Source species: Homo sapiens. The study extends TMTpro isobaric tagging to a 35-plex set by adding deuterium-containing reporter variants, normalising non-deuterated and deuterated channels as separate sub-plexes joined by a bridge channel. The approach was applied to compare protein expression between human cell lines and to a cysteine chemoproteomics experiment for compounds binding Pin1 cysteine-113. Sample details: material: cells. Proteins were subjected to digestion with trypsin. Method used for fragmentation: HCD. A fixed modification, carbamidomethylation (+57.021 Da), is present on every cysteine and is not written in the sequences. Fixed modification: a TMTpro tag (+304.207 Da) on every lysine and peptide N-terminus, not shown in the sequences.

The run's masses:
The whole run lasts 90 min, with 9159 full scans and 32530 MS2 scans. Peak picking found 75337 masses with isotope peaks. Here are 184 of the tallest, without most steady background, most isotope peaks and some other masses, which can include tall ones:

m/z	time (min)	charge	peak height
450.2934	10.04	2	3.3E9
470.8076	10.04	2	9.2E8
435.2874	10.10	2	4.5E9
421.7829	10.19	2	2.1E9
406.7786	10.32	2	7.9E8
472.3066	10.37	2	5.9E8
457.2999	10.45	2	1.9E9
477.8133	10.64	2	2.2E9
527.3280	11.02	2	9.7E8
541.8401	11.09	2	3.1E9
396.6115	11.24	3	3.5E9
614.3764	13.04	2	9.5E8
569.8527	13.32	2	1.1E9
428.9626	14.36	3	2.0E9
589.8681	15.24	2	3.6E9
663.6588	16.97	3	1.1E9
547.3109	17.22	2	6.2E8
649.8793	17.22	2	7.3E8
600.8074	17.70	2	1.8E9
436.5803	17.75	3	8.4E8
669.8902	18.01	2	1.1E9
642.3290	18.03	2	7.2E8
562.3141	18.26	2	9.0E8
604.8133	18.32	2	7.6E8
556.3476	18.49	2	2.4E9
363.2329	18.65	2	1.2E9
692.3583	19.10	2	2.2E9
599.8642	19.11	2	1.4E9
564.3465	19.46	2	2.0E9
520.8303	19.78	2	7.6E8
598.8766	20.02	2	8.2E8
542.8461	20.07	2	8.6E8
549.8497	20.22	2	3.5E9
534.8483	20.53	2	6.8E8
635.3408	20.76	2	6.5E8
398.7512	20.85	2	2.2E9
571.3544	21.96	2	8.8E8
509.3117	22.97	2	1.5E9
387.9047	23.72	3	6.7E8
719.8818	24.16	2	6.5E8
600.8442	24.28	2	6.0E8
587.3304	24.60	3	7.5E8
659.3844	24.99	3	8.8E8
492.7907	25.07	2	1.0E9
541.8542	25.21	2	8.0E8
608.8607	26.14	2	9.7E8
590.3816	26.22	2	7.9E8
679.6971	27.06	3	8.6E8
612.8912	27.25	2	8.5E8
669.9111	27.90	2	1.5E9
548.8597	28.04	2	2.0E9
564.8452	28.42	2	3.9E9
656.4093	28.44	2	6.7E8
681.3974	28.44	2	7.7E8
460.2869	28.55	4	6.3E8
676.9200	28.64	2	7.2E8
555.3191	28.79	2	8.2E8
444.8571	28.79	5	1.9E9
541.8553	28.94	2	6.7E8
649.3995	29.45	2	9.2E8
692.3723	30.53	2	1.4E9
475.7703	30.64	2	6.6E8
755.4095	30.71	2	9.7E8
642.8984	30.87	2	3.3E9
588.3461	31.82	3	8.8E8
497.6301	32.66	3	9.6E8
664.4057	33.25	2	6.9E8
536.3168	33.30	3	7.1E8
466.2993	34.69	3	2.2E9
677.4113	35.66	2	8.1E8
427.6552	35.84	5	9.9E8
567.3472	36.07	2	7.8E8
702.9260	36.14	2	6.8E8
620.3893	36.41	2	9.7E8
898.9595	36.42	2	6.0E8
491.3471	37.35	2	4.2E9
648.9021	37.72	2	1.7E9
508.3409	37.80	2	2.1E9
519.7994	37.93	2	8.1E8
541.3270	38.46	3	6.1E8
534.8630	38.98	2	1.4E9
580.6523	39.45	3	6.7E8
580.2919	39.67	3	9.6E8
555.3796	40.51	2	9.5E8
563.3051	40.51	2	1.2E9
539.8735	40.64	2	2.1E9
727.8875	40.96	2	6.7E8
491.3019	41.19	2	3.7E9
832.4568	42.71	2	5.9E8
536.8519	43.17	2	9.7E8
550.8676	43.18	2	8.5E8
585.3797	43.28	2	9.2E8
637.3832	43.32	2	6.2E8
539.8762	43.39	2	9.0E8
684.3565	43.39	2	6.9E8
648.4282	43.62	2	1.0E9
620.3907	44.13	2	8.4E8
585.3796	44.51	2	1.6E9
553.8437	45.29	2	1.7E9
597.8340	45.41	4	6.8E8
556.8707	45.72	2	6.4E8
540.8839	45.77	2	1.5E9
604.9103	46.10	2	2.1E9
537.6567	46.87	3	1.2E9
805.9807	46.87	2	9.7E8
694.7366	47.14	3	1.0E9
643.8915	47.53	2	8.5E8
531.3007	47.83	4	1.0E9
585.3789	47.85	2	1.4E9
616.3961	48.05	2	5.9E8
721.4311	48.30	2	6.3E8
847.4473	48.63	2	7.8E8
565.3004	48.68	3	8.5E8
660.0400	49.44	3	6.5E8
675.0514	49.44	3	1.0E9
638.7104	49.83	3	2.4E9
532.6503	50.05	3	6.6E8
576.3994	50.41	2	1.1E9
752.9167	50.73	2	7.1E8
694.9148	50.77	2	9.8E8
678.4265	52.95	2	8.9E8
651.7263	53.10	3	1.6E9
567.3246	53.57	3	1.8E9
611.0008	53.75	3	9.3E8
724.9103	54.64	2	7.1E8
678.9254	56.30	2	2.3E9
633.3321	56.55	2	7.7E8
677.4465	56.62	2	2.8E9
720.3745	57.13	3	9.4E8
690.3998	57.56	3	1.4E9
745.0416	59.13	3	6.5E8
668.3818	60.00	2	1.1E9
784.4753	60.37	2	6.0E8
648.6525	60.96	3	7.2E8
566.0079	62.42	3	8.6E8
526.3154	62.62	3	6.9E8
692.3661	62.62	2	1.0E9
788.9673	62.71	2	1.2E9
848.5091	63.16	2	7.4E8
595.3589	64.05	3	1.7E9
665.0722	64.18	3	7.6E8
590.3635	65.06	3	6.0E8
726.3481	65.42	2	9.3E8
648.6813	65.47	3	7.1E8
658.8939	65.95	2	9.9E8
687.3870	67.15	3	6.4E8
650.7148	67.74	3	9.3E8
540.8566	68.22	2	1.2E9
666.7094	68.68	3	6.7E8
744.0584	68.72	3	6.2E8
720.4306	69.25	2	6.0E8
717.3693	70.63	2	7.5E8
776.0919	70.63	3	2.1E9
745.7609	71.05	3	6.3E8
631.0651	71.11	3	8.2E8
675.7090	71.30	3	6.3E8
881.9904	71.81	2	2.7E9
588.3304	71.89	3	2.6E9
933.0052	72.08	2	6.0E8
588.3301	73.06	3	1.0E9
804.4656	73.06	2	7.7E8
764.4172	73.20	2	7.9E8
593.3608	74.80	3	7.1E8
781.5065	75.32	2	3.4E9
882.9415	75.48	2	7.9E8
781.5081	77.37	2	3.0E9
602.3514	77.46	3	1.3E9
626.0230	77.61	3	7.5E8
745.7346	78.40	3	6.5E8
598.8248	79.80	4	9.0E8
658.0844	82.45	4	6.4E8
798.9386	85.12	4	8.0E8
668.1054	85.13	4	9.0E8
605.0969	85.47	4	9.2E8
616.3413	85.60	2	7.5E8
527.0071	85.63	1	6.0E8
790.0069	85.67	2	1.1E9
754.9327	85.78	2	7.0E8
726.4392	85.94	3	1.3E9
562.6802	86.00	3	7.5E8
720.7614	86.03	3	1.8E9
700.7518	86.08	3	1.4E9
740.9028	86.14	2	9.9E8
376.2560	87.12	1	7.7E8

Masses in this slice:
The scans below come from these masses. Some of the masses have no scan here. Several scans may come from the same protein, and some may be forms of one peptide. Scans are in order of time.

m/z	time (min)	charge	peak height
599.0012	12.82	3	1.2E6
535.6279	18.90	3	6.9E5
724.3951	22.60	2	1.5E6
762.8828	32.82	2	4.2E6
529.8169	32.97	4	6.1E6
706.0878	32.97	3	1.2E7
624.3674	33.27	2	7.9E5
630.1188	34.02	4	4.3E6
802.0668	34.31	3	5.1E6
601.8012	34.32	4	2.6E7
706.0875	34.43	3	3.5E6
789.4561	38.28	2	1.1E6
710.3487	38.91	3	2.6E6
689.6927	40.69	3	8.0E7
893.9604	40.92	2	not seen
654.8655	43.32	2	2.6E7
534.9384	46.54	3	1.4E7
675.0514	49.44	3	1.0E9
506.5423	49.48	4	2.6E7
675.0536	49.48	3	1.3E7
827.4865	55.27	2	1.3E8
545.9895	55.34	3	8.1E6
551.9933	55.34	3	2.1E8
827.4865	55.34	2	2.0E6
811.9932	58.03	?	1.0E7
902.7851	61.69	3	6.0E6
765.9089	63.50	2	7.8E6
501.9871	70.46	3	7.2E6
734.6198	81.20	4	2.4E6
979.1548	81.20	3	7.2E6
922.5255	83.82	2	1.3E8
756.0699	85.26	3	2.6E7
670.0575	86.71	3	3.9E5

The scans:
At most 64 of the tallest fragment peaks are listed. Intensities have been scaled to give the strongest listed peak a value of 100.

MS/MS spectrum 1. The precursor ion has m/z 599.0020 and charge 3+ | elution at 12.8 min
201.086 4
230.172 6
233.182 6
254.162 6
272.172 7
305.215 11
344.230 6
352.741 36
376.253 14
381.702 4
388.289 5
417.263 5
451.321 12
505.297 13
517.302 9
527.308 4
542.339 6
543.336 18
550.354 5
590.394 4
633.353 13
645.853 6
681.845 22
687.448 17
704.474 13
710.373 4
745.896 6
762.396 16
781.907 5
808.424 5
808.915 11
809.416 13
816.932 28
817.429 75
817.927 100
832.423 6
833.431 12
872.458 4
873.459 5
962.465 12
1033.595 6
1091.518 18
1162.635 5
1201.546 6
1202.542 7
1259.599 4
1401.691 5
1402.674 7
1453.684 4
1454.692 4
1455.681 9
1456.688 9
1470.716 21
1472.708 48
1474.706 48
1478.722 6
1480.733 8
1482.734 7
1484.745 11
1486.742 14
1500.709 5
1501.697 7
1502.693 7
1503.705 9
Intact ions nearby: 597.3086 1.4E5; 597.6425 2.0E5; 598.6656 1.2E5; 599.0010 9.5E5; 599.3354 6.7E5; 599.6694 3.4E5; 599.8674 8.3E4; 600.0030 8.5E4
Suggested sequence: AEQEAEEPRK [firm, 99%]
Protein: SH2 domain-containing protein 4A (SH2D4A, Q9H788)
Fragment annotation: {"cleaved tag": 305.215, "y3-NH3++": 344.230, "y3++": 352.741, "b1": 376.253, "y4++": 417.263, "y1": 451.321, "b2": 505.297, "y6++": 517.302, "y2-NH3": 590.394, "b3": 633.353, "y8++": 645.853, "y3-NH3": 687.448, "y3": 704.474, "y9++": 710.373, "b4": 762.396, "b5": 833.431, "y6": 1033.595, "b7": 1091.518, "y7": 1162.635}

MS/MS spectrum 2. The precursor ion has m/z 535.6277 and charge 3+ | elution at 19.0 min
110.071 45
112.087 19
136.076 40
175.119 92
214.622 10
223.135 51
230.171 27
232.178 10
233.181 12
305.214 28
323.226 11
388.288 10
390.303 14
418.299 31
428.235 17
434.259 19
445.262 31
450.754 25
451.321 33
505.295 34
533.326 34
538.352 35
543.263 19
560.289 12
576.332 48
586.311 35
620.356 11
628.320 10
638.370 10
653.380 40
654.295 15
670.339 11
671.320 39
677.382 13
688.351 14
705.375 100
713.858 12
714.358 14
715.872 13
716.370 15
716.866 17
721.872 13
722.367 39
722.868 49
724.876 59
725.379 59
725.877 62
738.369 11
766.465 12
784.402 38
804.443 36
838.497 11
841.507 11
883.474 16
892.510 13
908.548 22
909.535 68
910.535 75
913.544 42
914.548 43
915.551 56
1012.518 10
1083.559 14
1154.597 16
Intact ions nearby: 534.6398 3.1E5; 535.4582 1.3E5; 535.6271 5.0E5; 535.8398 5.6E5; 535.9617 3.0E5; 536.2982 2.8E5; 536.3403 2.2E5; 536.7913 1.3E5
Suggested sequence: EAAEVLQN[Deamidated]NRR [firm, 99%]
Protein: NEDD8-conjugating enzyme Ubc12 (UBE2M, P61081)
Fragment annotation: {"imm. R-NH3": 112.087, "y1": 175.119, "y3-NH3++": 214.622, "y3++": 223.135, "cleaved tag": 305.214, "y3-NH3": 428.235, "b1": 434.259, "y3": 445.262, "y7++": 450.754, "b2": 505.295, "y4-NH3": 543.263, "y4": 560.289, "b3": 576.332, "y10++": 586.311, "y5-NH3": 671.320, "a4": 677.382, "y5": 688.351, "b4": 705.375, "y6-NH3": 784.402, "b5": 804.443, "y7-NH3": 883.474, "y8-NH3": 1012.518, "y9-NH3": 1083.559, "y10-NH3": 1154.597}

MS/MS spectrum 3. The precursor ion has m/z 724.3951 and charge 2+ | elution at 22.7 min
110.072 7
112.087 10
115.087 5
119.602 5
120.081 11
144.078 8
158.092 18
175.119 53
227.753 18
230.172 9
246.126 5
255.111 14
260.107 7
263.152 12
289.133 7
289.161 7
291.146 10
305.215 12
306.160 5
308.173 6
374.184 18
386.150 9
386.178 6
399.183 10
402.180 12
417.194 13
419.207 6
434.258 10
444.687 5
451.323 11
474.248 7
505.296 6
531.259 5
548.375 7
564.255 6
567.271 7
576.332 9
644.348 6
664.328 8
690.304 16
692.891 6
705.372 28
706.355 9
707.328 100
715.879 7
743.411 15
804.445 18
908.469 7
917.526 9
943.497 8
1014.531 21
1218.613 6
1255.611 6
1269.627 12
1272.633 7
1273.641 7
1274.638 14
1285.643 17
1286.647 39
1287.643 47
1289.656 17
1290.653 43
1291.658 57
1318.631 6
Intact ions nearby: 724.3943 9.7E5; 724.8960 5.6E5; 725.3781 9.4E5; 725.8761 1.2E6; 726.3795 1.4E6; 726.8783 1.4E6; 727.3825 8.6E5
Against scan 2, the neutral mass is about 157.09 Da lighter. Shared peaks include that scan's b1, b2, b3, b4, b5 and y1. Moved by the same mass: that scan's y5 to 531.259 (y4 here).
Suggested sequence: EAAEVLQNNR [firm, 99%]
Protein: NEDD8-conjugating enzyme Ubc12 (UBE2M, P61081)
Fragment annotation: {"imm. R-NH3": 112.087, "y1-NH3": 158.092, "y1": 175.119, "y2": 289.161, "cleaved tag": 305.215, "y3-NH3": 386.178, "b1": 434.258, "b2": 505.296, "y4": 531.259, "b3": 576.332, "y5": 644.348, "b4": 705.372, "prec-NH3++": 715.879, "y6": 743.411, "b5": 804.445, "b6": 917.526, "y8": 943.497, "y9": 1014.531}

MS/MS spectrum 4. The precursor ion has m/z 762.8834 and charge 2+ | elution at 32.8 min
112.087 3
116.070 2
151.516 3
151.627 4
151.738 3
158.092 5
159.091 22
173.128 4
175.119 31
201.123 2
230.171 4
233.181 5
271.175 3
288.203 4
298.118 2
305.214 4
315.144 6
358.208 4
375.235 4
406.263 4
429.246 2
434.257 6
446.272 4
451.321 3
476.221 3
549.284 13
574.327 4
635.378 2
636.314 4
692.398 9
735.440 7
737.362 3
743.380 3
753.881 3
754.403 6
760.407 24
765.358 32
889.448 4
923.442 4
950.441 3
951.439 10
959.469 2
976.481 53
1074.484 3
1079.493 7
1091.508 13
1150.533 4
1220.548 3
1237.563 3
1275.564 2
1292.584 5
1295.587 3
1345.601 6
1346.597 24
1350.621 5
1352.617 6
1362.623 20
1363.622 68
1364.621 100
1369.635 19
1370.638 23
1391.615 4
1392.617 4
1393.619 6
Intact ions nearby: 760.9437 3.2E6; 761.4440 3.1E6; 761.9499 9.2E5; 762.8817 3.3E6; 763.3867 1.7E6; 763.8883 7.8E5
Suggested sequence: EDSEWQASLR [firm, 99%]
Protein: SH2 domain-containing protein 4A (SH2D4A, Q9H788)
Fragment annotation: {"imm. R-NH3": 112.087, "y1-NH3": 158.092, "imm. W": 159.091, "SL-CO internal": 173.128, "y1": 175.119, "SL internal": 201.123, "y2-NH3": 271.175, "y2": 288.203, "cleaved tag": 305.214, "WQ internal": 315.144, "y3-NH3": 358.208, "y3": 375.235, "a1": 406.263, "y4-NH3": 429.246, "b1": 434.257, "y4": 446.272, "b2": 549.284, "y5": 574.327, "b3": 636.314, "a4": 737.362, "y6-NH3": 743.380, "prec-H2O++": 753.881, "y6": 760.407, "b4": 765.358, "y7": 889.448, "a5": 923.442, "b5": 951.439, "y8": 976.481, "y9-NH3": 1074.484, "b6": 1079.493, "y9": 1091.508, "b7": 1150.533, "b8-NH3": 1220.548, "b8": 1237.563}

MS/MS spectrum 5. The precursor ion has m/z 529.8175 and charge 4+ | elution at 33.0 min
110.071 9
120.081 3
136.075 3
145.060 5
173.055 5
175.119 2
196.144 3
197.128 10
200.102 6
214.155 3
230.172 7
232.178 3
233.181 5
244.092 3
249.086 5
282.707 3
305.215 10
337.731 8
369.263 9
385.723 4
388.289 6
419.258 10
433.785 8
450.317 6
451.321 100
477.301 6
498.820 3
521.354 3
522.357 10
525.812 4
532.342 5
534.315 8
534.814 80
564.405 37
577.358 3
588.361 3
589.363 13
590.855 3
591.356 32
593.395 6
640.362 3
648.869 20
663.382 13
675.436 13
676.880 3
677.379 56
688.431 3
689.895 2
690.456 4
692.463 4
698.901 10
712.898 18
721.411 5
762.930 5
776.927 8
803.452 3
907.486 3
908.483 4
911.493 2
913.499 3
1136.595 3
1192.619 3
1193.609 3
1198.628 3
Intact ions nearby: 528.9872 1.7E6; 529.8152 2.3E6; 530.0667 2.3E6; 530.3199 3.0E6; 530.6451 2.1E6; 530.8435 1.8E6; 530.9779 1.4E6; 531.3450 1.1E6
Suggested sequence: KESDLN[Deamidated]GAQIK [firm, 99%]
Protein: Lamin-B1 (LMNB1, P20700)
Fragment annotation: {"N[Deamidated]G-CO internal": 145.060, "N[Deamidated]G internal": 173.055, "AQ internal": 200.102, "N[Deamidated]GA internal": 244.092, "y2++": 282.707, "cleaved tag": 305.215, "b1++": 369.263, "b2++": 433.785, "y1": 451.321, "b3++": 477.301, "b4-H2O++": 525.812, "b4++": 534.814, "y2": 564.405, "b5++": 591.356, "b6-NH3++": 640.362, "b6++": 648.869, "y3-NH3": 675.436, "b7++": 677.379, "y3": 692.463, "b8++": 712.898, "b9++": 776.927}

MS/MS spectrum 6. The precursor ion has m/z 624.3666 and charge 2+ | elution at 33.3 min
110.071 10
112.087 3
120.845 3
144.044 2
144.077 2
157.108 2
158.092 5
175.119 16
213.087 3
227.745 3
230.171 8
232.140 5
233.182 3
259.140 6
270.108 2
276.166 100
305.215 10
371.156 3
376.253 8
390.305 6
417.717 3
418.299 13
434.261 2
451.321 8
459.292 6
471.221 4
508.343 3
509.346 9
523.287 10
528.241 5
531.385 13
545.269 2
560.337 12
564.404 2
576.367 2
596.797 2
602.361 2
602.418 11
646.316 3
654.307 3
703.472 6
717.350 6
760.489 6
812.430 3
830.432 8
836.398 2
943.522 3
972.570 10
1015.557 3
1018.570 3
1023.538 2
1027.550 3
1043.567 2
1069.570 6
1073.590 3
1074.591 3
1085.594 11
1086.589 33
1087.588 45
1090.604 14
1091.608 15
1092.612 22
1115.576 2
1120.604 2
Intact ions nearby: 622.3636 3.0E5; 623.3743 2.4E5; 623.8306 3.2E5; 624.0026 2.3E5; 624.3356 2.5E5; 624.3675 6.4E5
Suggested sequence: LLATGPDTR [firm, 99%]
Protein: Intermembrane lipid transfer protein VPS13B (VPS13B, Q7Z7G8)
Fragment annotation: {"imm. R-NH3": 112.087, "y1-H2O": 157.108, "y1-NH3": 158.092, "y1": 175.119, "PD internal": 213.087, "y2-NH3": 259.140, "GPD internal": 270.108, "y2": 276.166, "cleaved tag": 305.215, "TGPD internal": 371.156, "a1": 390.305, "b1": 418.299, "y4-NH3": 471.221, "y5-NH3": 528.241, "b2": 531.385, "y5": 545.269, "b3": 602.418, "y6": 646.316, "b4": 703.472, "y7": 717.350, "b5": 760.489, "y8-H2O": 812.430, "y8": 830.432, "b7": 972.570}

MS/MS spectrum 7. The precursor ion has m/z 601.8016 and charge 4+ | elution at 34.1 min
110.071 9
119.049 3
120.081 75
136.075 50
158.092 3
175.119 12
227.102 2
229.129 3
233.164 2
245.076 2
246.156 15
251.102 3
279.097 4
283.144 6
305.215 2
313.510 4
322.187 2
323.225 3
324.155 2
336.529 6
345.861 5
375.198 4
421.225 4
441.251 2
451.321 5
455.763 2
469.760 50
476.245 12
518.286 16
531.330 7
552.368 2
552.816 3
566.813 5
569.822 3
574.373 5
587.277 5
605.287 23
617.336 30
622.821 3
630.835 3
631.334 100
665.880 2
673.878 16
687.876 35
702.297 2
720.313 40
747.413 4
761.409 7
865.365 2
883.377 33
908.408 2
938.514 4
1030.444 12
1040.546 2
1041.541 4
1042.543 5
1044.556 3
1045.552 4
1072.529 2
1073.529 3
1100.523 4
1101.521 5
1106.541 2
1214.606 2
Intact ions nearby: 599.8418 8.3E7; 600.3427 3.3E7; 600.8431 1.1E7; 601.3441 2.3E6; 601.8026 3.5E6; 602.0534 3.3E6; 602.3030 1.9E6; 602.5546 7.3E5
Suggested sequence: RPEHGGPPELFYDETEAR [firm, 99%]
Protein: 18S rRNA (guanine-N(7))-methyltransferase (BUD23, O43709)
Fragment annotation: {"imm. H": 110.071, "imm. F": 120.081, "imm. Y": 136.075, "y1-NH3": 158.092, "y1": 175.119, "PE internal": 227.102, "y2-NH3": 229.129, "DE internal": 245.076, "y2": 246.156, "YD-CO internal": 251.102, "YD internal": 279.097, "cleaved tag": 305.215, "b6+++": 313.510, "PPE internal": 324.155, "b7+++": 345.861, "y3": 375.198, "b9+++": 421.225, "b5++": 441.251, "b6++": 469.760, "y4": 476.245, "b7++": 518.286, "b8++": 566.813, "y5-H2O": 587.277, "y5": 605.287, "b9-NH3++": 622.821, "b9++": 631.334, "b10++": 687.876, "y6": 720.313, "b11++": 761.409, "y7-H2O": 865.365, "y7": 883.377, "b6": 938.514, "y8": 1030.444, "b17-H2O++": 1106.541}

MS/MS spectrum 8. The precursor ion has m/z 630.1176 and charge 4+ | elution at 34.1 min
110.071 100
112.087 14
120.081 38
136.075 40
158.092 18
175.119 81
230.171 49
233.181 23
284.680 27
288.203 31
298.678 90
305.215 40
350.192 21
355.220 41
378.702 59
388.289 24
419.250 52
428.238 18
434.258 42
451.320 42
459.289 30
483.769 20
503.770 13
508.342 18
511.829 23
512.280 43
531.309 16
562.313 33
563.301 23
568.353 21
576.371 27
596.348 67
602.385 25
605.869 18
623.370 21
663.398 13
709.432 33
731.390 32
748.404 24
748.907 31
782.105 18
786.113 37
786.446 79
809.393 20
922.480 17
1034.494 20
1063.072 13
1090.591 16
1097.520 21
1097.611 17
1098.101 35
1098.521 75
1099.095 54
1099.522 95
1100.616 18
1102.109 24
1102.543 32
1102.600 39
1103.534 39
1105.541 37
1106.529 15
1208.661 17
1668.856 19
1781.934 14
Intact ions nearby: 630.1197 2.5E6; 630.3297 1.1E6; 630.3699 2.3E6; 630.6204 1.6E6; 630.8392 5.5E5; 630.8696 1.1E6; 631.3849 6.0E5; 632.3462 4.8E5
Suggested sequence: KIGDTSVSYKYTSR [good, 90%]
Protein: Lamin-B1 (LMNB1, P20700)
Fragment annotation: {"imm. R-NH3": 112.087, "imm. Y": 136.075, "y1-NH3": 158.092, "y1": 175.119, "cleaved tag": 305.215, "b4++": 511.829, "b6++": 605.869, "y10++": 748.404, "y10++ iso1": 748.907, "y7": 1208.661}

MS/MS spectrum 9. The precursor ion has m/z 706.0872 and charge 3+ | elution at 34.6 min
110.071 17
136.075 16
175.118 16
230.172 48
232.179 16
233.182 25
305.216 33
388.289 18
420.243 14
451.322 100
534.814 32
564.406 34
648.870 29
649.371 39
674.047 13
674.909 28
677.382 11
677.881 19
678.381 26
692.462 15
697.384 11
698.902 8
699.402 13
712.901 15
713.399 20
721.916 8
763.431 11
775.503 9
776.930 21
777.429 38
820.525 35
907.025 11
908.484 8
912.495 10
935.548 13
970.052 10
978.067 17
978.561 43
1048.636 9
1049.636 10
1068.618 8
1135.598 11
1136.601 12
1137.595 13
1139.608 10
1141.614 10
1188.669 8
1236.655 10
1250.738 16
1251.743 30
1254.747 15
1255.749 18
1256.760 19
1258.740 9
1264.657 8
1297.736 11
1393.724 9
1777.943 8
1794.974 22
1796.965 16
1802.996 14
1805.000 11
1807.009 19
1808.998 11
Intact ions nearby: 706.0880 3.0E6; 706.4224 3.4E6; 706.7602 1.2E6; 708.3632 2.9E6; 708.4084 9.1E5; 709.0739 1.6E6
Same neutral mass as scan 5, in a different charge state, but 2 min later. Recurring here: scan 5's b4++, b6++, b7++, b8++, b9++, y1, y2 and y3.
Suggested sequence: KESDLN[Deamidated]GAQIK [firm, 99%]
Protein: Lamin-B1 (LMNB1, P20700)
Fragment annotation: {"cleaved tag": 305.216, "y1": 451.322, "b4++": 534.814, "y2": 564.406, "b6++": 648.870, "b6++ iso1": 649.371, "b7++": 677.382, "y3": 692.462, "b8++": 712.901, "b8++ iso1": 713.399, "b9++": 776.930, "b9++ iso1": 777.429, "y5": 820.525, "y6": 935.548, "y7": 1048.636, "y7 iso1": 1049.636, "b4": 1068.618}

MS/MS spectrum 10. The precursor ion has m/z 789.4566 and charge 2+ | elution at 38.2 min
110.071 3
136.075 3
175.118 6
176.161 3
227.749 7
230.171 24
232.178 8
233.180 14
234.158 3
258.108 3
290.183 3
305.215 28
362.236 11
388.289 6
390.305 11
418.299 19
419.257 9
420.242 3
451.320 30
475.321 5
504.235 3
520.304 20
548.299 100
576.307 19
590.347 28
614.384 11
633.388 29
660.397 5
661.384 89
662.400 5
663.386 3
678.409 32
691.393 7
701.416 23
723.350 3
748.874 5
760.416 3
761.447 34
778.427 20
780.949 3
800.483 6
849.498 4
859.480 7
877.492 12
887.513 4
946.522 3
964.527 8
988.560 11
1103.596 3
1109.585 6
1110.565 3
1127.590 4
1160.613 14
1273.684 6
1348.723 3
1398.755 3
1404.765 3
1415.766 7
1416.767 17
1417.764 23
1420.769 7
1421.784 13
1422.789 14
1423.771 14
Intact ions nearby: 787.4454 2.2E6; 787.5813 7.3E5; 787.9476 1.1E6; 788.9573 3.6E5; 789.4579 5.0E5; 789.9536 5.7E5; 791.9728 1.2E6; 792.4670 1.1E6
Suggested sequence: IGDTSVSYK [firm, 99%]
Protein: Lamin-B1 (LMNB1, P20700)
Fragment annotation: {"imm. Y": 136.075, "cleaved tag": 305.215, "a1": 390.305, "b1": 418.299, "y1": 451.320, "b2": 475.321, "b3": 590.347, "y2": 614.384, "b4": 691.393, "y3": 701.416, "b5-H2O": 760.416, "b5": 778.427, "prec-NH3++": 780.949, "y4": 800.483, "a6": 849.498, "b6-H2O": 859.480, "b6": 877.492, "y5": 887.513, "b7-H2O": 946.522, "b7": 964.527, "y6": 988.560, "y7": 1103.596, "b8-H2O": 1109.585, "b8": 1127.590, "y8": 1160.613}

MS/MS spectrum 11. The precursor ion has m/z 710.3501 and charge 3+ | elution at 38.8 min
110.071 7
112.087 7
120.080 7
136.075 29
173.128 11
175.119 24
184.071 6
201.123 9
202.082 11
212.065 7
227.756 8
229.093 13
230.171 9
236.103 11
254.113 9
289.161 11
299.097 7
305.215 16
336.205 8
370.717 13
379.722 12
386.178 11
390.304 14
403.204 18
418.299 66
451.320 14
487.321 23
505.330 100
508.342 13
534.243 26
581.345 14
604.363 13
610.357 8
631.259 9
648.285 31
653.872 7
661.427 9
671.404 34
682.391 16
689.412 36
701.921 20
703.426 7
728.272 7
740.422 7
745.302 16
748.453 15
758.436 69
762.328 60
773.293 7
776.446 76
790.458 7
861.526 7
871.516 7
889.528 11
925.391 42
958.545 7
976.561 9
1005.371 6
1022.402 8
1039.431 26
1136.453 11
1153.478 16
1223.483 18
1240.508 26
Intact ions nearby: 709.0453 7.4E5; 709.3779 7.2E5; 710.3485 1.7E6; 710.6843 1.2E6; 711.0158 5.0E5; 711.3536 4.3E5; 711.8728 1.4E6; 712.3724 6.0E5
Suggested sequence: ISPSSLSNNYNNMNNR [firm, 99%]
Protein: Ubiquitin carboxyl-terminal hydrolase 15 (USP15, Q9Y4E8)
Fragment annotation: {"imm. R-NH3": 112.087, "imm. Y": 136.075, "SL-CO internal": 173.128, "y1": 175.119, "SN-H2O internal": 184.071, "SL internal": 201.123, "SN internal": 202.082, "NN internal": 229.093, "y2": 289.161, "cleaved tag": 305.215, "y3-NH3": 386.178, "a1": 390.304, "y3": 403.204, "b1": 418.299, "b2-H2O": 487.321, "b2": 505.330, "y4": 534.243, "y5-NH3": 631.259, "y5": 648.285, "b4-H2O": 671.404, "b4": 689.412, "y6-NH3": 745.302, "a5": 748.453, "b5-H2O": 758.436, "y6": 762.328, "b5": 776.446, "b6-H2O": 871.516, "b6": 889.528, "y7": 925.391, "b7-H2O": 958.545, "b7": 976.561, "y8-NH3": 1022.402, "y8": 1039.431, "y9-NH3": 1136.453, "y9": 1153.478, "y10-NH3": 1223.483, "y10": 1240.508}

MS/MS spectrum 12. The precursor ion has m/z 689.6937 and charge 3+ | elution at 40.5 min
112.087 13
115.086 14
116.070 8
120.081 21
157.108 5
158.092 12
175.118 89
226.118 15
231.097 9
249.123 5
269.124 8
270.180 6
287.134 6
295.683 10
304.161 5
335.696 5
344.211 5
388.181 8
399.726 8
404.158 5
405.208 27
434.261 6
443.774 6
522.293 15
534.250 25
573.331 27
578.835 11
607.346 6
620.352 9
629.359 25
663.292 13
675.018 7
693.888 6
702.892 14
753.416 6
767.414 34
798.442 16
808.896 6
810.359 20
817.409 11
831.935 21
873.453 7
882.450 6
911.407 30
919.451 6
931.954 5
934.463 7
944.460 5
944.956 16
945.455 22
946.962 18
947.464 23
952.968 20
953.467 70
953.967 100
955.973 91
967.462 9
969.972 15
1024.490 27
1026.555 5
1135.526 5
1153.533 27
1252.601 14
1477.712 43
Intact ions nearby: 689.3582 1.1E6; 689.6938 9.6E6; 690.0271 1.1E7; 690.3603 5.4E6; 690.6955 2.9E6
Suggested sequence: ERPQVELTFEETER [firm, 99%]
Protein: Large ribosomal subunit protein mL40 (MRPL40, Q9NQ50)
Fragment annotation: {"imm. R-NH3": 112.087, "imm. F": 120.081, "y1-H2O": 157.108, "y1-NH3": 158.092, "y1": 175.118, "PQ internal": 226.118, "ET internal": 231.097, "TF internal": 249.123, "y2-NH3": 287.134, "b2++": 295.683, "y2": 304.161, "b3-NH3++": 335.696, "b3++": 344.211, "y3-NH3": 388.181, "b4-NH3++": 399.726, "y3": 405.208, "b6++": 522.293, "y4": 534.250, "b2-NH3": 573.331, "b7++": 578.835, "b8-H2O++": 620.352, "b8++": 629.359, "y5": 663.292, "b9-H2O++": 693.888, "b9++": 702.892, "b10++": 767.414, "b4-NH3": 798.442, "y13-NH3++": 808.896, "y6": 810.359, "y13++": 817.409, "b11++": 831.935, "b12-H2O++": 873.453, "b12++": 882.450, "y7": 911.407, "y8": 1024.490, "b6-NH3": 1026.555, "y9-H2O": 1135.526, "y9": 1153.533, "y10": 1252.601, "y12": 1477.712}

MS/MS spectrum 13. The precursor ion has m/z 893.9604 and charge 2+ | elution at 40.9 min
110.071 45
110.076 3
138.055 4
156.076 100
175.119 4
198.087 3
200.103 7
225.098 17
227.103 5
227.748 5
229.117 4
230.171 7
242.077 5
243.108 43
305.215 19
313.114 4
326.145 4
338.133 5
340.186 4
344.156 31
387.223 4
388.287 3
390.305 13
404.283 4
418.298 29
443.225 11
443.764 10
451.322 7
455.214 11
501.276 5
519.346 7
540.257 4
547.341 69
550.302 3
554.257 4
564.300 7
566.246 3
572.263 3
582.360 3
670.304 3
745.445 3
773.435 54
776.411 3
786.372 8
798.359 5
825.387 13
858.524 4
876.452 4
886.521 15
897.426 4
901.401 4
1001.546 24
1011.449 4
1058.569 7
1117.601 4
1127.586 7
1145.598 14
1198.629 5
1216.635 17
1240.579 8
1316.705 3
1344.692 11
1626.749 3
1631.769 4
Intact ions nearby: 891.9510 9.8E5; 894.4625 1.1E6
Suggested sequence: IEPELDGSAQVTSH [firm, 99%]
Protein: Glucose-6-phosphate isomerase (GPI, P06744)
Fragment annotation: {"imm. H": 110.071, "y1": 156.076, "AQ internal": 200.103, "y2-H2O": 225.098, "EP internal": 227.103, "LD internal": 229.117, "y2": 243.108, "cleaved tag": 305.215, "y3-H2O": 326.145, "PEL internal": 340.186, "y3": 344.156, "a1": 390.305, "b1": 418.298, "y4": 443.225, "PELD internal": 455.214, "a2": 519.346, "b2": 547.341, "y5-NH3": 554.257, "y11++": 572.263, "a4": 745.445, "b4": 773.435, "y8": 786.372, "a5": 858.524, "b5": 886.521, "y9": 901.401, "b6": 1001.546, "b7": 1058.569, "a8": 1117.601, "b8-H2O": 1127.586, "b8": 1145.598, "b9-H2O": 1198.629, "b9": 1216.635, "y12": 1240.579, "a10": 1316.705, "b10": 1344.692}

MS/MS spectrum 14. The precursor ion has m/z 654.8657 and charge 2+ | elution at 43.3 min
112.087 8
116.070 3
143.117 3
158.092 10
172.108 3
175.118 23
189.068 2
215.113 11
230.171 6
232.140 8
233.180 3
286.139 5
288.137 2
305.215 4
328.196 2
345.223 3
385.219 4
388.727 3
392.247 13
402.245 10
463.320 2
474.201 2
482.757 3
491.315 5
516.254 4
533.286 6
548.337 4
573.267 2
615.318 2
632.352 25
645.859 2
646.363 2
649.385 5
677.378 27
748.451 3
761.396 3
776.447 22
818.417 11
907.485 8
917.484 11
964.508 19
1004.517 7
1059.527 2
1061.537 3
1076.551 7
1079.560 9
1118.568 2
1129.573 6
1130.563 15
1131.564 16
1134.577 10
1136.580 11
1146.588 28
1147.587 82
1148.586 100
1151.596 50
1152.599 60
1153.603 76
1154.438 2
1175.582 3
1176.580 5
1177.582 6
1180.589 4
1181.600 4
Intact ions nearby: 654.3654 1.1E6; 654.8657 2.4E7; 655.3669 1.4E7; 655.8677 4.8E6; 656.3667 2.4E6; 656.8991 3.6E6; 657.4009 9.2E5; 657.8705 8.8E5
Suggested sequence: SVGEVMGIGR [firm, 99%]
Protein: Multifunctional protein CAD (CAD, P27708)
Fragment annotation: {"imm. R-NH3": 112.087, "y1-NH3": 158.092, "y1": 175.118, "y2-NH3": 215.113, "y2": 232.140, "VGE internal": 286.139, "VMG internal": 288.137, "cleaved tag": 305.215, "y3-NH3": 328.196, "y3": 345.223, "y4-NH3": 385.219, "b1": 392.247, "y4": 402.245, "a2": 463.320, "b2": 491.315, "y5-NH3": 516.254, "y5": 533.286, "b3": 548.337, "y6": 632.352, "prec-H2O++": 645.859, "prec-H2O++ iso1": 646.363, "a4": 649.385, "b4": 677.378, "a5": 748.451, "y7": 761.396, "b5": 776.447, "y8": 818.417, "b6": 907.485, "y9": 917.484, "b7": 964.508}

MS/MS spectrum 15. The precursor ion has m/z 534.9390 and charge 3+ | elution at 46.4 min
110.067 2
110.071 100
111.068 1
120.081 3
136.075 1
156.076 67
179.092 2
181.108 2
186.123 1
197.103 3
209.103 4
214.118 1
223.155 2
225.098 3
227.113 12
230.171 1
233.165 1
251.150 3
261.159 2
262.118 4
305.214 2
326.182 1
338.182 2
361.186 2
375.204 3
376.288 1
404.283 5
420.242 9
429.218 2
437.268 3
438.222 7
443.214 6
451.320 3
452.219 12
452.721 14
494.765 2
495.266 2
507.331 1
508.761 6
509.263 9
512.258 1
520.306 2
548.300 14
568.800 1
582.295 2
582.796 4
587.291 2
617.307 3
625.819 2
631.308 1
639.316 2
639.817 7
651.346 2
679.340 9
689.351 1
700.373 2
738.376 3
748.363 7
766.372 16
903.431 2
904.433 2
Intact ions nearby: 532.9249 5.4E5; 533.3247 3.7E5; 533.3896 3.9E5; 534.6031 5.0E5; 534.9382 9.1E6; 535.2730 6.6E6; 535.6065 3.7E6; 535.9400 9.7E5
Suggested sequence: DQMSHLFNVAH [firm, 99%]
Protein: Multifunctional protein CAD (CAD, P27708)
Fragment annotation: {"imm. H": 110.071, "imm. F": 120.081, "y1": 156.076, "NV-CO internal": 186.123, "SH-CO internal": 197.103, "y2-H2O": 209.103, "NV internal": 214.118, "HL-CO internal": 223.155, "SH internal": 225.098, "y2": 227.113, "LF-CO internal": 233.165, "HL internal": 251.150, "LF internal": 261.159, "FN internal": 262.118, "cleaved tag": 305.214, "y3": 326.182, "SHL internal": 338.182, "FNV internal": 361.186, "LFN internal": 375.204, "b1": 420.242, "b5-H2O++": 443.214, "b5++": 452.219, "b6++": 508.761, "HLFN internal": 512.258, "a2": 520.306, "b2": 548.300, "b7++": 582.295, "y5": 587.291, "b8++": 639.316, "a3": 651.346, "b3": 679.340, "y6": 700.373, "a4": 738.376, "b4-H2O": 748.363, "b4": 766.372, "b5": 903.431}

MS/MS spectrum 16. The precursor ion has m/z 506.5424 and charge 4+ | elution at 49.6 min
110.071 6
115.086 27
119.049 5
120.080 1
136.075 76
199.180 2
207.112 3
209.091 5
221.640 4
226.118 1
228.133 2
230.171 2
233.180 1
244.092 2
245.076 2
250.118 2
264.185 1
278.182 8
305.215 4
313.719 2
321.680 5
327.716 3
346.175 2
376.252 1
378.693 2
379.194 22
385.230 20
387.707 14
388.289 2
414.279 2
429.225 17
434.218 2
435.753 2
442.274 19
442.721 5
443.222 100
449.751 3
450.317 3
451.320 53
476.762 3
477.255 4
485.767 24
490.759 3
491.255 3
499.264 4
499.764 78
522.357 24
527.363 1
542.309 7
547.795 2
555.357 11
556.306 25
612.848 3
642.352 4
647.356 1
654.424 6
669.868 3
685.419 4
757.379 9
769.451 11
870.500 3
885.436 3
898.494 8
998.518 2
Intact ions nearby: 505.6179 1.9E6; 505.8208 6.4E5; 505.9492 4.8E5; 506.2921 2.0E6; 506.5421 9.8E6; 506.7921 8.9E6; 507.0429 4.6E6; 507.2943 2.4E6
Suggested sequence: AEHDQLLLNYAK [firm, 99%]
Protein: Lamin-B1 (LMNB1, P20700)
Fragment annotation: {"imm. H": 110.071, "imm. Y": 136.075, "LN internal": 228.133, "DQ internal": 244.092, "cleaved tag": 305.215, "b3++": 321.680, "b1": 376.252, "b4++": 379.194, "b5-H2O++": 434.218, "b5++": 443.222, "y1": 451.320, "b6-H2O++": 490.759, "b6-NH3++": 491.255, "b6++": 499.764, "y2": 522.357, "b7-NH3++": 547.795, "b7++": 556.306, "b8++": 612.848, "b3": 642.352, "b9++": 669.868, "y3": 685.419, "b4": 757.379, "b5": 885.436, "b6": 998.518}

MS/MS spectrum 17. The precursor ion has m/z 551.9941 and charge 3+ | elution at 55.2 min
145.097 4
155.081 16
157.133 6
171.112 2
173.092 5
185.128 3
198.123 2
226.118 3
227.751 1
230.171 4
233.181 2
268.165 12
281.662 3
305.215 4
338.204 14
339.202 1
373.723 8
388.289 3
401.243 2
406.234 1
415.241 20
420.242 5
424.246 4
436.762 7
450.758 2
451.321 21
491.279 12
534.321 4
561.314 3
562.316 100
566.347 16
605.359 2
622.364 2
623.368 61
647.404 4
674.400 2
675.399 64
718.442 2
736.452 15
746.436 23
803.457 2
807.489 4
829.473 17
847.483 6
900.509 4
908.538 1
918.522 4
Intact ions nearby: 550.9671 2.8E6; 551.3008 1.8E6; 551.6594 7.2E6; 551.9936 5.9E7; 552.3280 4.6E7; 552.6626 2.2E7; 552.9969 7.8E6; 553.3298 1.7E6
Suggested sequence: DAALATALGDK [firm, 99%]
Protein: Lamin-B1 (LMNB1, P20700)
Fragment annotation: {"AT-CO internal": 145.097, "AT-H2O internal": 155.081, "AL-CO internal": 157.133, "LG internal": 171.112, "AT internal": 173.092, "AL internal": 185.128, "cleaved tag": 305.215, "b1": 420.242, "y1": 451.321, "b2": 491.279, "a3": 534.321, "b3": 562.316, "y2": 566.347, "y3-H2O": 605.359, "y3": 623.368, "a4": 647.404, "b4": 675.399, "y4-H2O": 718.442, "y4": 736.452, "b5": 746.436, "y5": 807.489, "b6-H2O": 829.473, "b6": 847.483, "b7-H2O": 900.509, "y6": 908.538, "b7": 918.522}

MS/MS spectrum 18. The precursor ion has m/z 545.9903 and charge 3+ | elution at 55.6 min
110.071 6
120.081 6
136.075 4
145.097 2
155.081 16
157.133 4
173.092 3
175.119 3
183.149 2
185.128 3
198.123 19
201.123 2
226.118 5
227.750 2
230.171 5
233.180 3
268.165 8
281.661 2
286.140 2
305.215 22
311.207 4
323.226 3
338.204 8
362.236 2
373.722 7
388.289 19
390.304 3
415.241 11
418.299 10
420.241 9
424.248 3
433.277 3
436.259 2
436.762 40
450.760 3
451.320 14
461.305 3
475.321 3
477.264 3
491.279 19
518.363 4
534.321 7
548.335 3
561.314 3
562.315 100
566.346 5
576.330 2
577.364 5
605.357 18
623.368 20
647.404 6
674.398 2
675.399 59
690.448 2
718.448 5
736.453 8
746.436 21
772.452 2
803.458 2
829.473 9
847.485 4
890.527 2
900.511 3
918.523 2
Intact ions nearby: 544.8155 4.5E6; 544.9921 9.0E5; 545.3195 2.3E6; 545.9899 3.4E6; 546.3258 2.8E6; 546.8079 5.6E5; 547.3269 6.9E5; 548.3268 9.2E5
Compared with scan 17, the neutral mass is about 18.01 Da lighter. Recurring here: scan 17's b2, b3, b4, b5, y1, y2, y3 and y4. Shifted by that mass: that scan's b6 to 829.473, b7 to 900.511, y6 to 890.527.
Suggested sequence: DAALAT[Dehydrated]ALGDK [tentative, 55%]
Protein: Lamin-B1 (LMNB1, P20700), if the peptide is right
Fragment annotation: {"AT[Dehydrated] internal": 155.081, "AL-CO internal": 157.133, "AL internal": 185.128, "AT[Dehydrated]A internal": 226.118, "LAT[Dehydrated] internal": 268.165, "LGD internal": 286.140, "cleaved tag": 305.215, "b1": 420.241, "y6-H2O++": 436.762, "y1": 451.320, "b2": 491.279, "a3": 534.321, "y2-H2O": 548.335, "b3": 562.315, "y2": 566.346, "y3-H2O": 605.357, "y3": 623.368, "a4": 647.404, "b4": 675.399, "y4-H2O": 718.448, "y4": 736.453, "b5": 746.436, "b6": 829.473, "y6": 890.527, "b7": 900.511}

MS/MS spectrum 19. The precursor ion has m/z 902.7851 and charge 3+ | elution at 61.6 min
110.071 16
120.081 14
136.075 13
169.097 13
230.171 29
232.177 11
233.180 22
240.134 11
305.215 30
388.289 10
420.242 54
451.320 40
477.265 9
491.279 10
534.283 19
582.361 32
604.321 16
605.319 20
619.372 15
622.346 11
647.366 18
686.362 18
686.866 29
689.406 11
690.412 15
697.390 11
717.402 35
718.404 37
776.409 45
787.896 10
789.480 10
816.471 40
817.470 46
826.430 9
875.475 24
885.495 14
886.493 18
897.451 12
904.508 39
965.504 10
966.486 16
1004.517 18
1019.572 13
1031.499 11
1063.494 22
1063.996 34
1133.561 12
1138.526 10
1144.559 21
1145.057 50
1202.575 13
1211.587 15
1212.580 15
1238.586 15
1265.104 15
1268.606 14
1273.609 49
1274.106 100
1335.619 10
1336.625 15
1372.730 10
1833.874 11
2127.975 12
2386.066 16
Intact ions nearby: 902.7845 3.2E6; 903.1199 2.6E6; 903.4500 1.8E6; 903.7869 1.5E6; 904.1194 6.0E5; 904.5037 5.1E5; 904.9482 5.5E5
Suggested sequence: DGGIEVEESDEFIREDMK [firm, 99%]
Protein: Stromal interaction molecule 2 (STIM2, Q9P246)
Fragment annotation: {"imm. F": 120.081, "cleaved tag": 305.215, "b1": 420.242, "y1": 451.320, "b2": 477.265, "b3": 534.283, "y2": 582.361, "a4": 619.372, "b4": 647.366, "y8++": 686.362, "y8++ iso1": 686.866, "y3": 697.390, "b5": 776.409, "y4": 826.430, "b6": 875.475, "y5-NH3": 965.504, "b7": 1004.517, "b8": 1133.561, "b9-H2O": 1202.575, "b10": 1335.619, "b10 iso1": 1336.625}

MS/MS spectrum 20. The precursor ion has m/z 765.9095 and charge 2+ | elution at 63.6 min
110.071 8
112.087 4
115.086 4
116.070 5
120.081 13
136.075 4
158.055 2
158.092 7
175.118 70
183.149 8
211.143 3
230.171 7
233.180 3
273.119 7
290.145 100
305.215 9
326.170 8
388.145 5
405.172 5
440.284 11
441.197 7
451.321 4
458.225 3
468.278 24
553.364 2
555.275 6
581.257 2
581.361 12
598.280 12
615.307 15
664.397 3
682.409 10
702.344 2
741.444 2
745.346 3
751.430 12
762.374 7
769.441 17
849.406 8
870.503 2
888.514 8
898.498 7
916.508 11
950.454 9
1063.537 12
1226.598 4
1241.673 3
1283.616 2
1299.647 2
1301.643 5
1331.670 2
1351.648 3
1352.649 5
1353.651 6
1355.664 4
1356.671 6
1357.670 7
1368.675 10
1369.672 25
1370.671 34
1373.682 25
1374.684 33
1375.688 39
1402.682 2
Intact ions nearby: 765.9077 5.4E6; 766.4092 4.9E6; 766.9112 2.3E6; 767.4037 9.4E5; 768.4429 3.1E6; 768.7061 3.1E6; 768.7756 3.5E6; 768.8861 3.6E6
Suggested sequence: YLTSFPIDDR [firm, 99%]
Protein: Major centromere autoantigen B (CENPB, P07199)
Fragment annotation: {"imm. R-NH3": 112.087, "imm. F": 120.081, "imm. Y": 136.075, "y1-NH3": 158.092, "y1": 175.118, "PI-CO internal": 183.149, "PI internal": 211.143, "y2-NH3": 273.119, "y2": 290.145, "cleaved tag": 305.215, "PID internal": 326.170, "y3-NH3": 388.145, "y3": 405.172, "a1": 440.284, "PIDD internal": 441.197, "b1": 468.278, "a2": 553.364, "b2": 581.361, "y5-NH3": 598.280, "y5": 615.307, "b3-H2O": 664.397, "b3": 682.409, "a4": 741.444, "y6-NH3": 745.346, "b4-H2O": 751.430, "y6": 762.374, "b4": 769.441, "y7": 849.406, "a5": 888.514, "b5-H2O": 898.498, "b5": 916.508, "y8": 950.454, "y9": 1063.537, "b8": 1241.673}

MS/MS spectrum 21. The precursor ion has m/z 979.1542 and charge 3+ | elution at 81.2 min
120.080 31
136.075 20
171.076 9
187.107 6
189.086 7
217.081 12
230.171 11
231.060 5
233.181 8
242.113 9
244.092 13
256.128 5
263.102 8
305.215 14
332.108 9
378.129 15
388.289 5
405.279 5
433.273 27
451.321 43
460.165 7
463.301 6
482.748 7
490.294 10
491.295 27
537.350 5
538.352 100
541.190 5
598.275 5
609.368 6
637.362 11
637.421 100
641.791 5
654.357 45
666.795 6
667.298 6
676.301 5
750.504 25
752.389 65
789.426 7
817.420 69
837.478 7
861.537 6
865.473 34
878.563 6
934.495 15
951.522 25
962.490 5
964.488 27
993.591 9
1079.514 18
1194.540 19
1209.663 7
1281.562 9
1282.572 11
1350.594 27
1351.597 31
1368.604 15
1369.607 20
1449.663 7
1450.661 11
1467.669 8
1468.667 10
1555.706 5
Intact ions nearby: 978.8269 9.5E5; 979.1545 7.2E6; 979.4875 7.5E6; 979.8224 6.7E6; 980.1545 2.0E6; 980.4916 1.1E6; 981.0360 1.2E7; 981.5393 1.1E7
Suggested sequence: WYYFDDSSVSTASEDQIVSK [firm, 99%]
Protein: Ubiquitin carboxyl-terminal hydrolase 15 (USP15, Q9Y4E8)
Fragment annotation: {"imm. F": 120.080, "imm. Y": 136.075, "ST-H2O internal": 171.076, "SV internal": 187.107, "ST internal": 189.086, "SE internal": 217.081, "DD internal": 231.060, "DQ internal": 244.092, "FD internal": 263.102, "cleaved tag": 305.215, "SED internal": 332.108, "FDD internal": 378.129, "y1": 451.321, "SEDQ internal": 460.165, "a1": 463.301, "b1": 491.295, "y2": 538.352, "YFDD internal": 541.190, "y3": 637.421, "b2": 654.357, "y4": 750.504, "a3": 789.426, "b3": 817.420, "y5-NH3": 861.537, "y5": 878.563, "b4": 964.488, "y6": 993.591, "b5": 1079.514, "b6": 1194.540, "y8": 1209.663, "b7": 1281.562, "b7 iso1": 1282.572, "b8-H2O": 1350.594, "b8-H2O iso1": 1351.597, "b8": 1368.604, "b8 iso1": 1369.607, "b9-H2O": 1449.663, "b9-H2O iso1": 1450.661, "b9": 1467.669, "b9 iso1": 1468.667}

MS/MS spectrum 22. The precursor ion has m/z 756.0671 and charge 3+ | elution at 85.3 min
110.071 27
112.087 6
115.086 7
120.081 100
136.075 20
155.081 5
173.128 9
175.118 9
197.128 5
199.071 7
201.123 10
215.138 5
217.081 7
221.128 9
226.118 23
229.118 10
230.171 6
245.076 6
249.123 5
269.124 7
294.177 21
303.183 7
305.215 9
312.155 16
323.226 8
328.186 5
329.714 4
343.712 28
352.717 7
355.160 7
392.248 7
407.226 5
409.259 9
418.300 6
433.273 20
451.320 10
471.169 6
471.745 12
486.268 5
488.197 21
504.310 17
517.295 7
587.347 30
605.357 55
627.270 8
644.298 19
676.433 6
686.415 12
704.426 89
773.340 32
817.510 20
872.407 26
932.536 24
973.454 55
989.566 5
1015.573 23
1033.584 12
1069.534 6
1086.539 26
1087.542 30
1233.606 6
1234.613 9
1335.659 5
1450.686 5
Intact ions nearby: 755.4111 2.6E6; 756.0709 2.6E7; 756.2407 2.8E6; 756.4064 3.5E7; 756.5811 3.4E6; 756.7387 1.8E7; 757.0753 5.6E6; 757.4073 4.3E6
Suggested sequence: QATVLDTFLTVERPQED [firm, 99%]
Protein: Dysbindin domain-containing protein 1 (DBNDD1, Q9H9R9)
Fragment annotation: {"imm. R-NH3": 112.087, "imm. F": 120.081, "TV-CO internal": 173.128, "LT-H2O internal": 197.128, "DT-H2O internal": 199.071, "TV internal": 201.123, "LT internal": 215.138, "DT internal": 217.081, "TF-CO internal": 221.128, "PQ internal": 226.118, "LD internal": 229.118, "y2-H2O": 245.076, "TF internal": 249.123, "cleaved tag": 305.215, "VLD internal": 328.186, "PQE internal": 355.160, "b1": 433.273, "y4-NH3": 471.169, "TVER internal": 486.268, "y4": 488.197, "b2": 504.310, "b3-H2O": 587.347, "b3": 605.357, "y5-NH3": 627.270, "y5": 644.298, "a4": 676.433, "b4-H2O": 686.415, "b4": 704.426, "y6": 773.340, "b5": 817.510, "y7": 872.407, "b6": 932.536, "y8": 973.454, "b7-H2O": 1015.573, "b7": 1033.584, "y9": 1086.539, "y9 iso1": 1087.542, "y10": 1233.606, "y10 iso1": 1234.613}

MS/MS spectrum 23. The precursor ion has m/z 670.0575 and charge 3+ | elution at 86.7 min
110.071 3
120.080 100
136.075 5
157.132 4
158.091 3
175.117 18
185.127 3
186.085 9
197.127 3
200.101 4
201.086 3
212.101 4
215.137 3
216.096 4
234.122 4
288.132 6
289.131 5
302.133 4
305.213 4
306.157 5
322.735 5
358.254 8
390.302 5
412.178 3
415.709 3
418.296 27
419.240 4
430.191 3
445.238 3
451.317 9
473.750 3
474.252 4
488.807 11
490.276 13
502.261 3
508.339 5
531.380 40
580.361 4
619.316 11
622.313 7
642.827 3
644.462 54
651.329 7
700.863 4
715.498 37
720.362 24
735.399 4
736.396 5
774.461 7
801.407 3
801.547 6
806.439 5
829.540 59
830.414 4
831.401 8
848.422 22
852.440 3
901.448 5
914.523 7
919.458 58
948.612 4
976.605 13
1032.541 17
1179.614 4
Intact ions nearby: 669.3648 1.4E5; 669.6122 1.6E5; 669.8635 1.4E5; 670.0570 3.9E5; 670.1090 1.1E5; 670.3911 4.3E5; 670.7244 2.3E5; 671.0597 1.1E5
Suggested sequence: ILLANFLAQTEALMR [firm, 99%]
Protein: Glucose-6-phosphate isomerase (GPI, P06744)
Fragment annotation: {"imm. F": 120.080, "LA-CO internal": 157.132, "y1-NH3": 158.091, "y1": 175.117, "LA internal": 185.127, "AN internal": 186.085, "AQ internal": 200.101, "EA internal": 201.086, "y2-NH3": 289.131, "TEA internal": 302.133, "cleaved tag": 305.213, "y2": 306.157, "a1": 390.302, "y7-H2O++": 415.709, "b1": 418.296, "y3": 419.240, "AQTE internal": 430.191, "y4": 490.276, "b2": 531.380, "y5": 619.316, "b3": 644.462, "b4": 715.498, "y6": 720.362, "a5": 801.547, "b5": 829.540, "y7-H2O": 830.414, "y7-NH3": 831.401, "y7": 848.422, "y8-H2O": 901.448, "y8": 919.458, "a6": 948.612, "b6": 976.605, "y9": 1032.541, "y10": 1179.614}

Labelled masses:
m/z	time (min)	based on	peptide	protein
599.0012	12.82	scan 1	AEQEAEEPRK	SH2D4A
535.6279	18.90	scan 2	EAAEVLQN[Deamidated]NRR	UBE2M
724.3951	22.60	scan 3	EAAEVLQNNR	UBE2M
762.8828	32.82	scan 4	EDSEWQASLR	SH2D4A
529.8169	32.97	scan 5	KESDLN[Deamidated]GAQIK	LMNB1
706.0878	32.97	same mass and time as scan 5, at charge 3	KESDLN[Deamidated]GAQIK	LMNB1
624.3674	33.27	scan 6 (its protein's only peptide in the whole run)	LLATGPDTR	VPS13B (rests on one peptide)
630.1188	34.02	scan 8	KIGDTSVSYKYTSR	LMNB1
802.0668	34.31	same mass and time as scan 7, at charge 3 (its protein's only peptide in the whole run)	RPEHGGPPELFYDETEAR	BUD23 (rests on one peptide)
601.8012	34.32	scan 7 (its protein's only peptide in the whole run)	RPEHGGPPELFYDETEAR	BUD23 (rests on one peptide)
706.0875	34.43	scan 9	KESDLN[Deamidated]GAQIK	LMNB1
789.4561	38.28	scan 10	IGDTSVSYK	LMNB1
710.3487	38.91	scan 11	ISPSSLSNNYNNMNNR	USP15
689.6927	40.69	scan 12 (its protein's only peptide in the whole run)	ERPQVELTFEETER	MRPL40 (rests on one peptide)
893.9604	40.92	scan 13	IEPELDGSAQVTSH	GPI
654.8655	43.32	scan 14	SVGEVMGIGR	CAD
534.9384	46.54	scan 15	DQMSHLFNVAH	CAD
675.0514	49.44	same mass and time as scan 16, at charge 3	AEHDQLLLNYAK	LMNB1
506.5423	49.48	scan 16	AEHDQLLLNYAK	LMNB1
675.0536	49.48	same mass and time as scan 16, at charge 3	AEHDQLLLNYAK	LMNB1
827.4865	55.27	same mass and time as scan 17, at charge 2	DAALATALGDK	LMNB1
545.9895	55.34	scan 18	DAALAT[Dehydrated]ALGDK (uncertain)	LMNB1, if the peptide is right
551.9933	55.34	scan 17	DAALATALGDK	LMNB1
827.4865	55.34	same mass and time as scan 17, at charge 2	DAALATALGDK	LMNB1
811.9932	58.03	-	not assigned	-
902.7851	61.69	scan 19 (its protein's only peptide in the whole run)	DGGIEVEESDEFIREDMK	STIM2 (rests on one peptide)
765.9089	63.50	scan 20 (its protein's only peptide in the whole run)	YLTSFPIDDR	CENPB (rests on one peptide)
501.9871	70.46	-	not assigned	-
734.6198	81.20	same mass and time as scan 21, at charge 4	WYYFDDSSVSTASEDQIVSK	USP15
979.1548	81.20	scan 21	WYYFDDSSVSTASEDQIVSK	USP15
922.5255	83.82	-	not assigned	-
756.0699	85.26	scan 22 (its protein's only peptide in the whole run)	QATVLDTFLTVERPQED	DBNDD1 (rests on one peptide)
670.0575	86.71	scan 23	ILLANFLAQTEALMR	GPI

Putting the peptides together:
- Scans 1 and 4: 2 peptides of SH2 domain-containing protein 4A (SH2D4A, Q9H788). These scans cover residues 106-115 and 228-237 of its 454 residues.
- Scans 2 and 3: 2 peptides of NEDD8-conjugating enzyme Ubc12 (UBE2M, P61081). These scans cover residues 148-158 of its 183 residues.
- Scans 5, 8, 9, 10, 16 and 17: 5 peptides of Lamin-B1 (LMNB1, P20700). These scans cover residues 112-134, 146-156 and 474-487 of its 586 residues. Scan 18 may belong here too.
- Scans 11 and 21: 2 peptides of Ubiquitin carboxyl-terminal hydrolase 15 (USP15, Q9Y4E8). These scans cover residues 241-256 and 904-923 of its 981 residues.
- Scans 13 and 23: 2 peptides of Glucose-6-phosphate isomerase (GPI, P06744). These scans cover residues 424-438 and 525-538 of its 558 residues.
- Scans 14 and 15: 2 peptides of Multifunctional protein CAD (CAD, P27708). These scans cover residues 761-770 and 1935-1945 of its 2225 residues.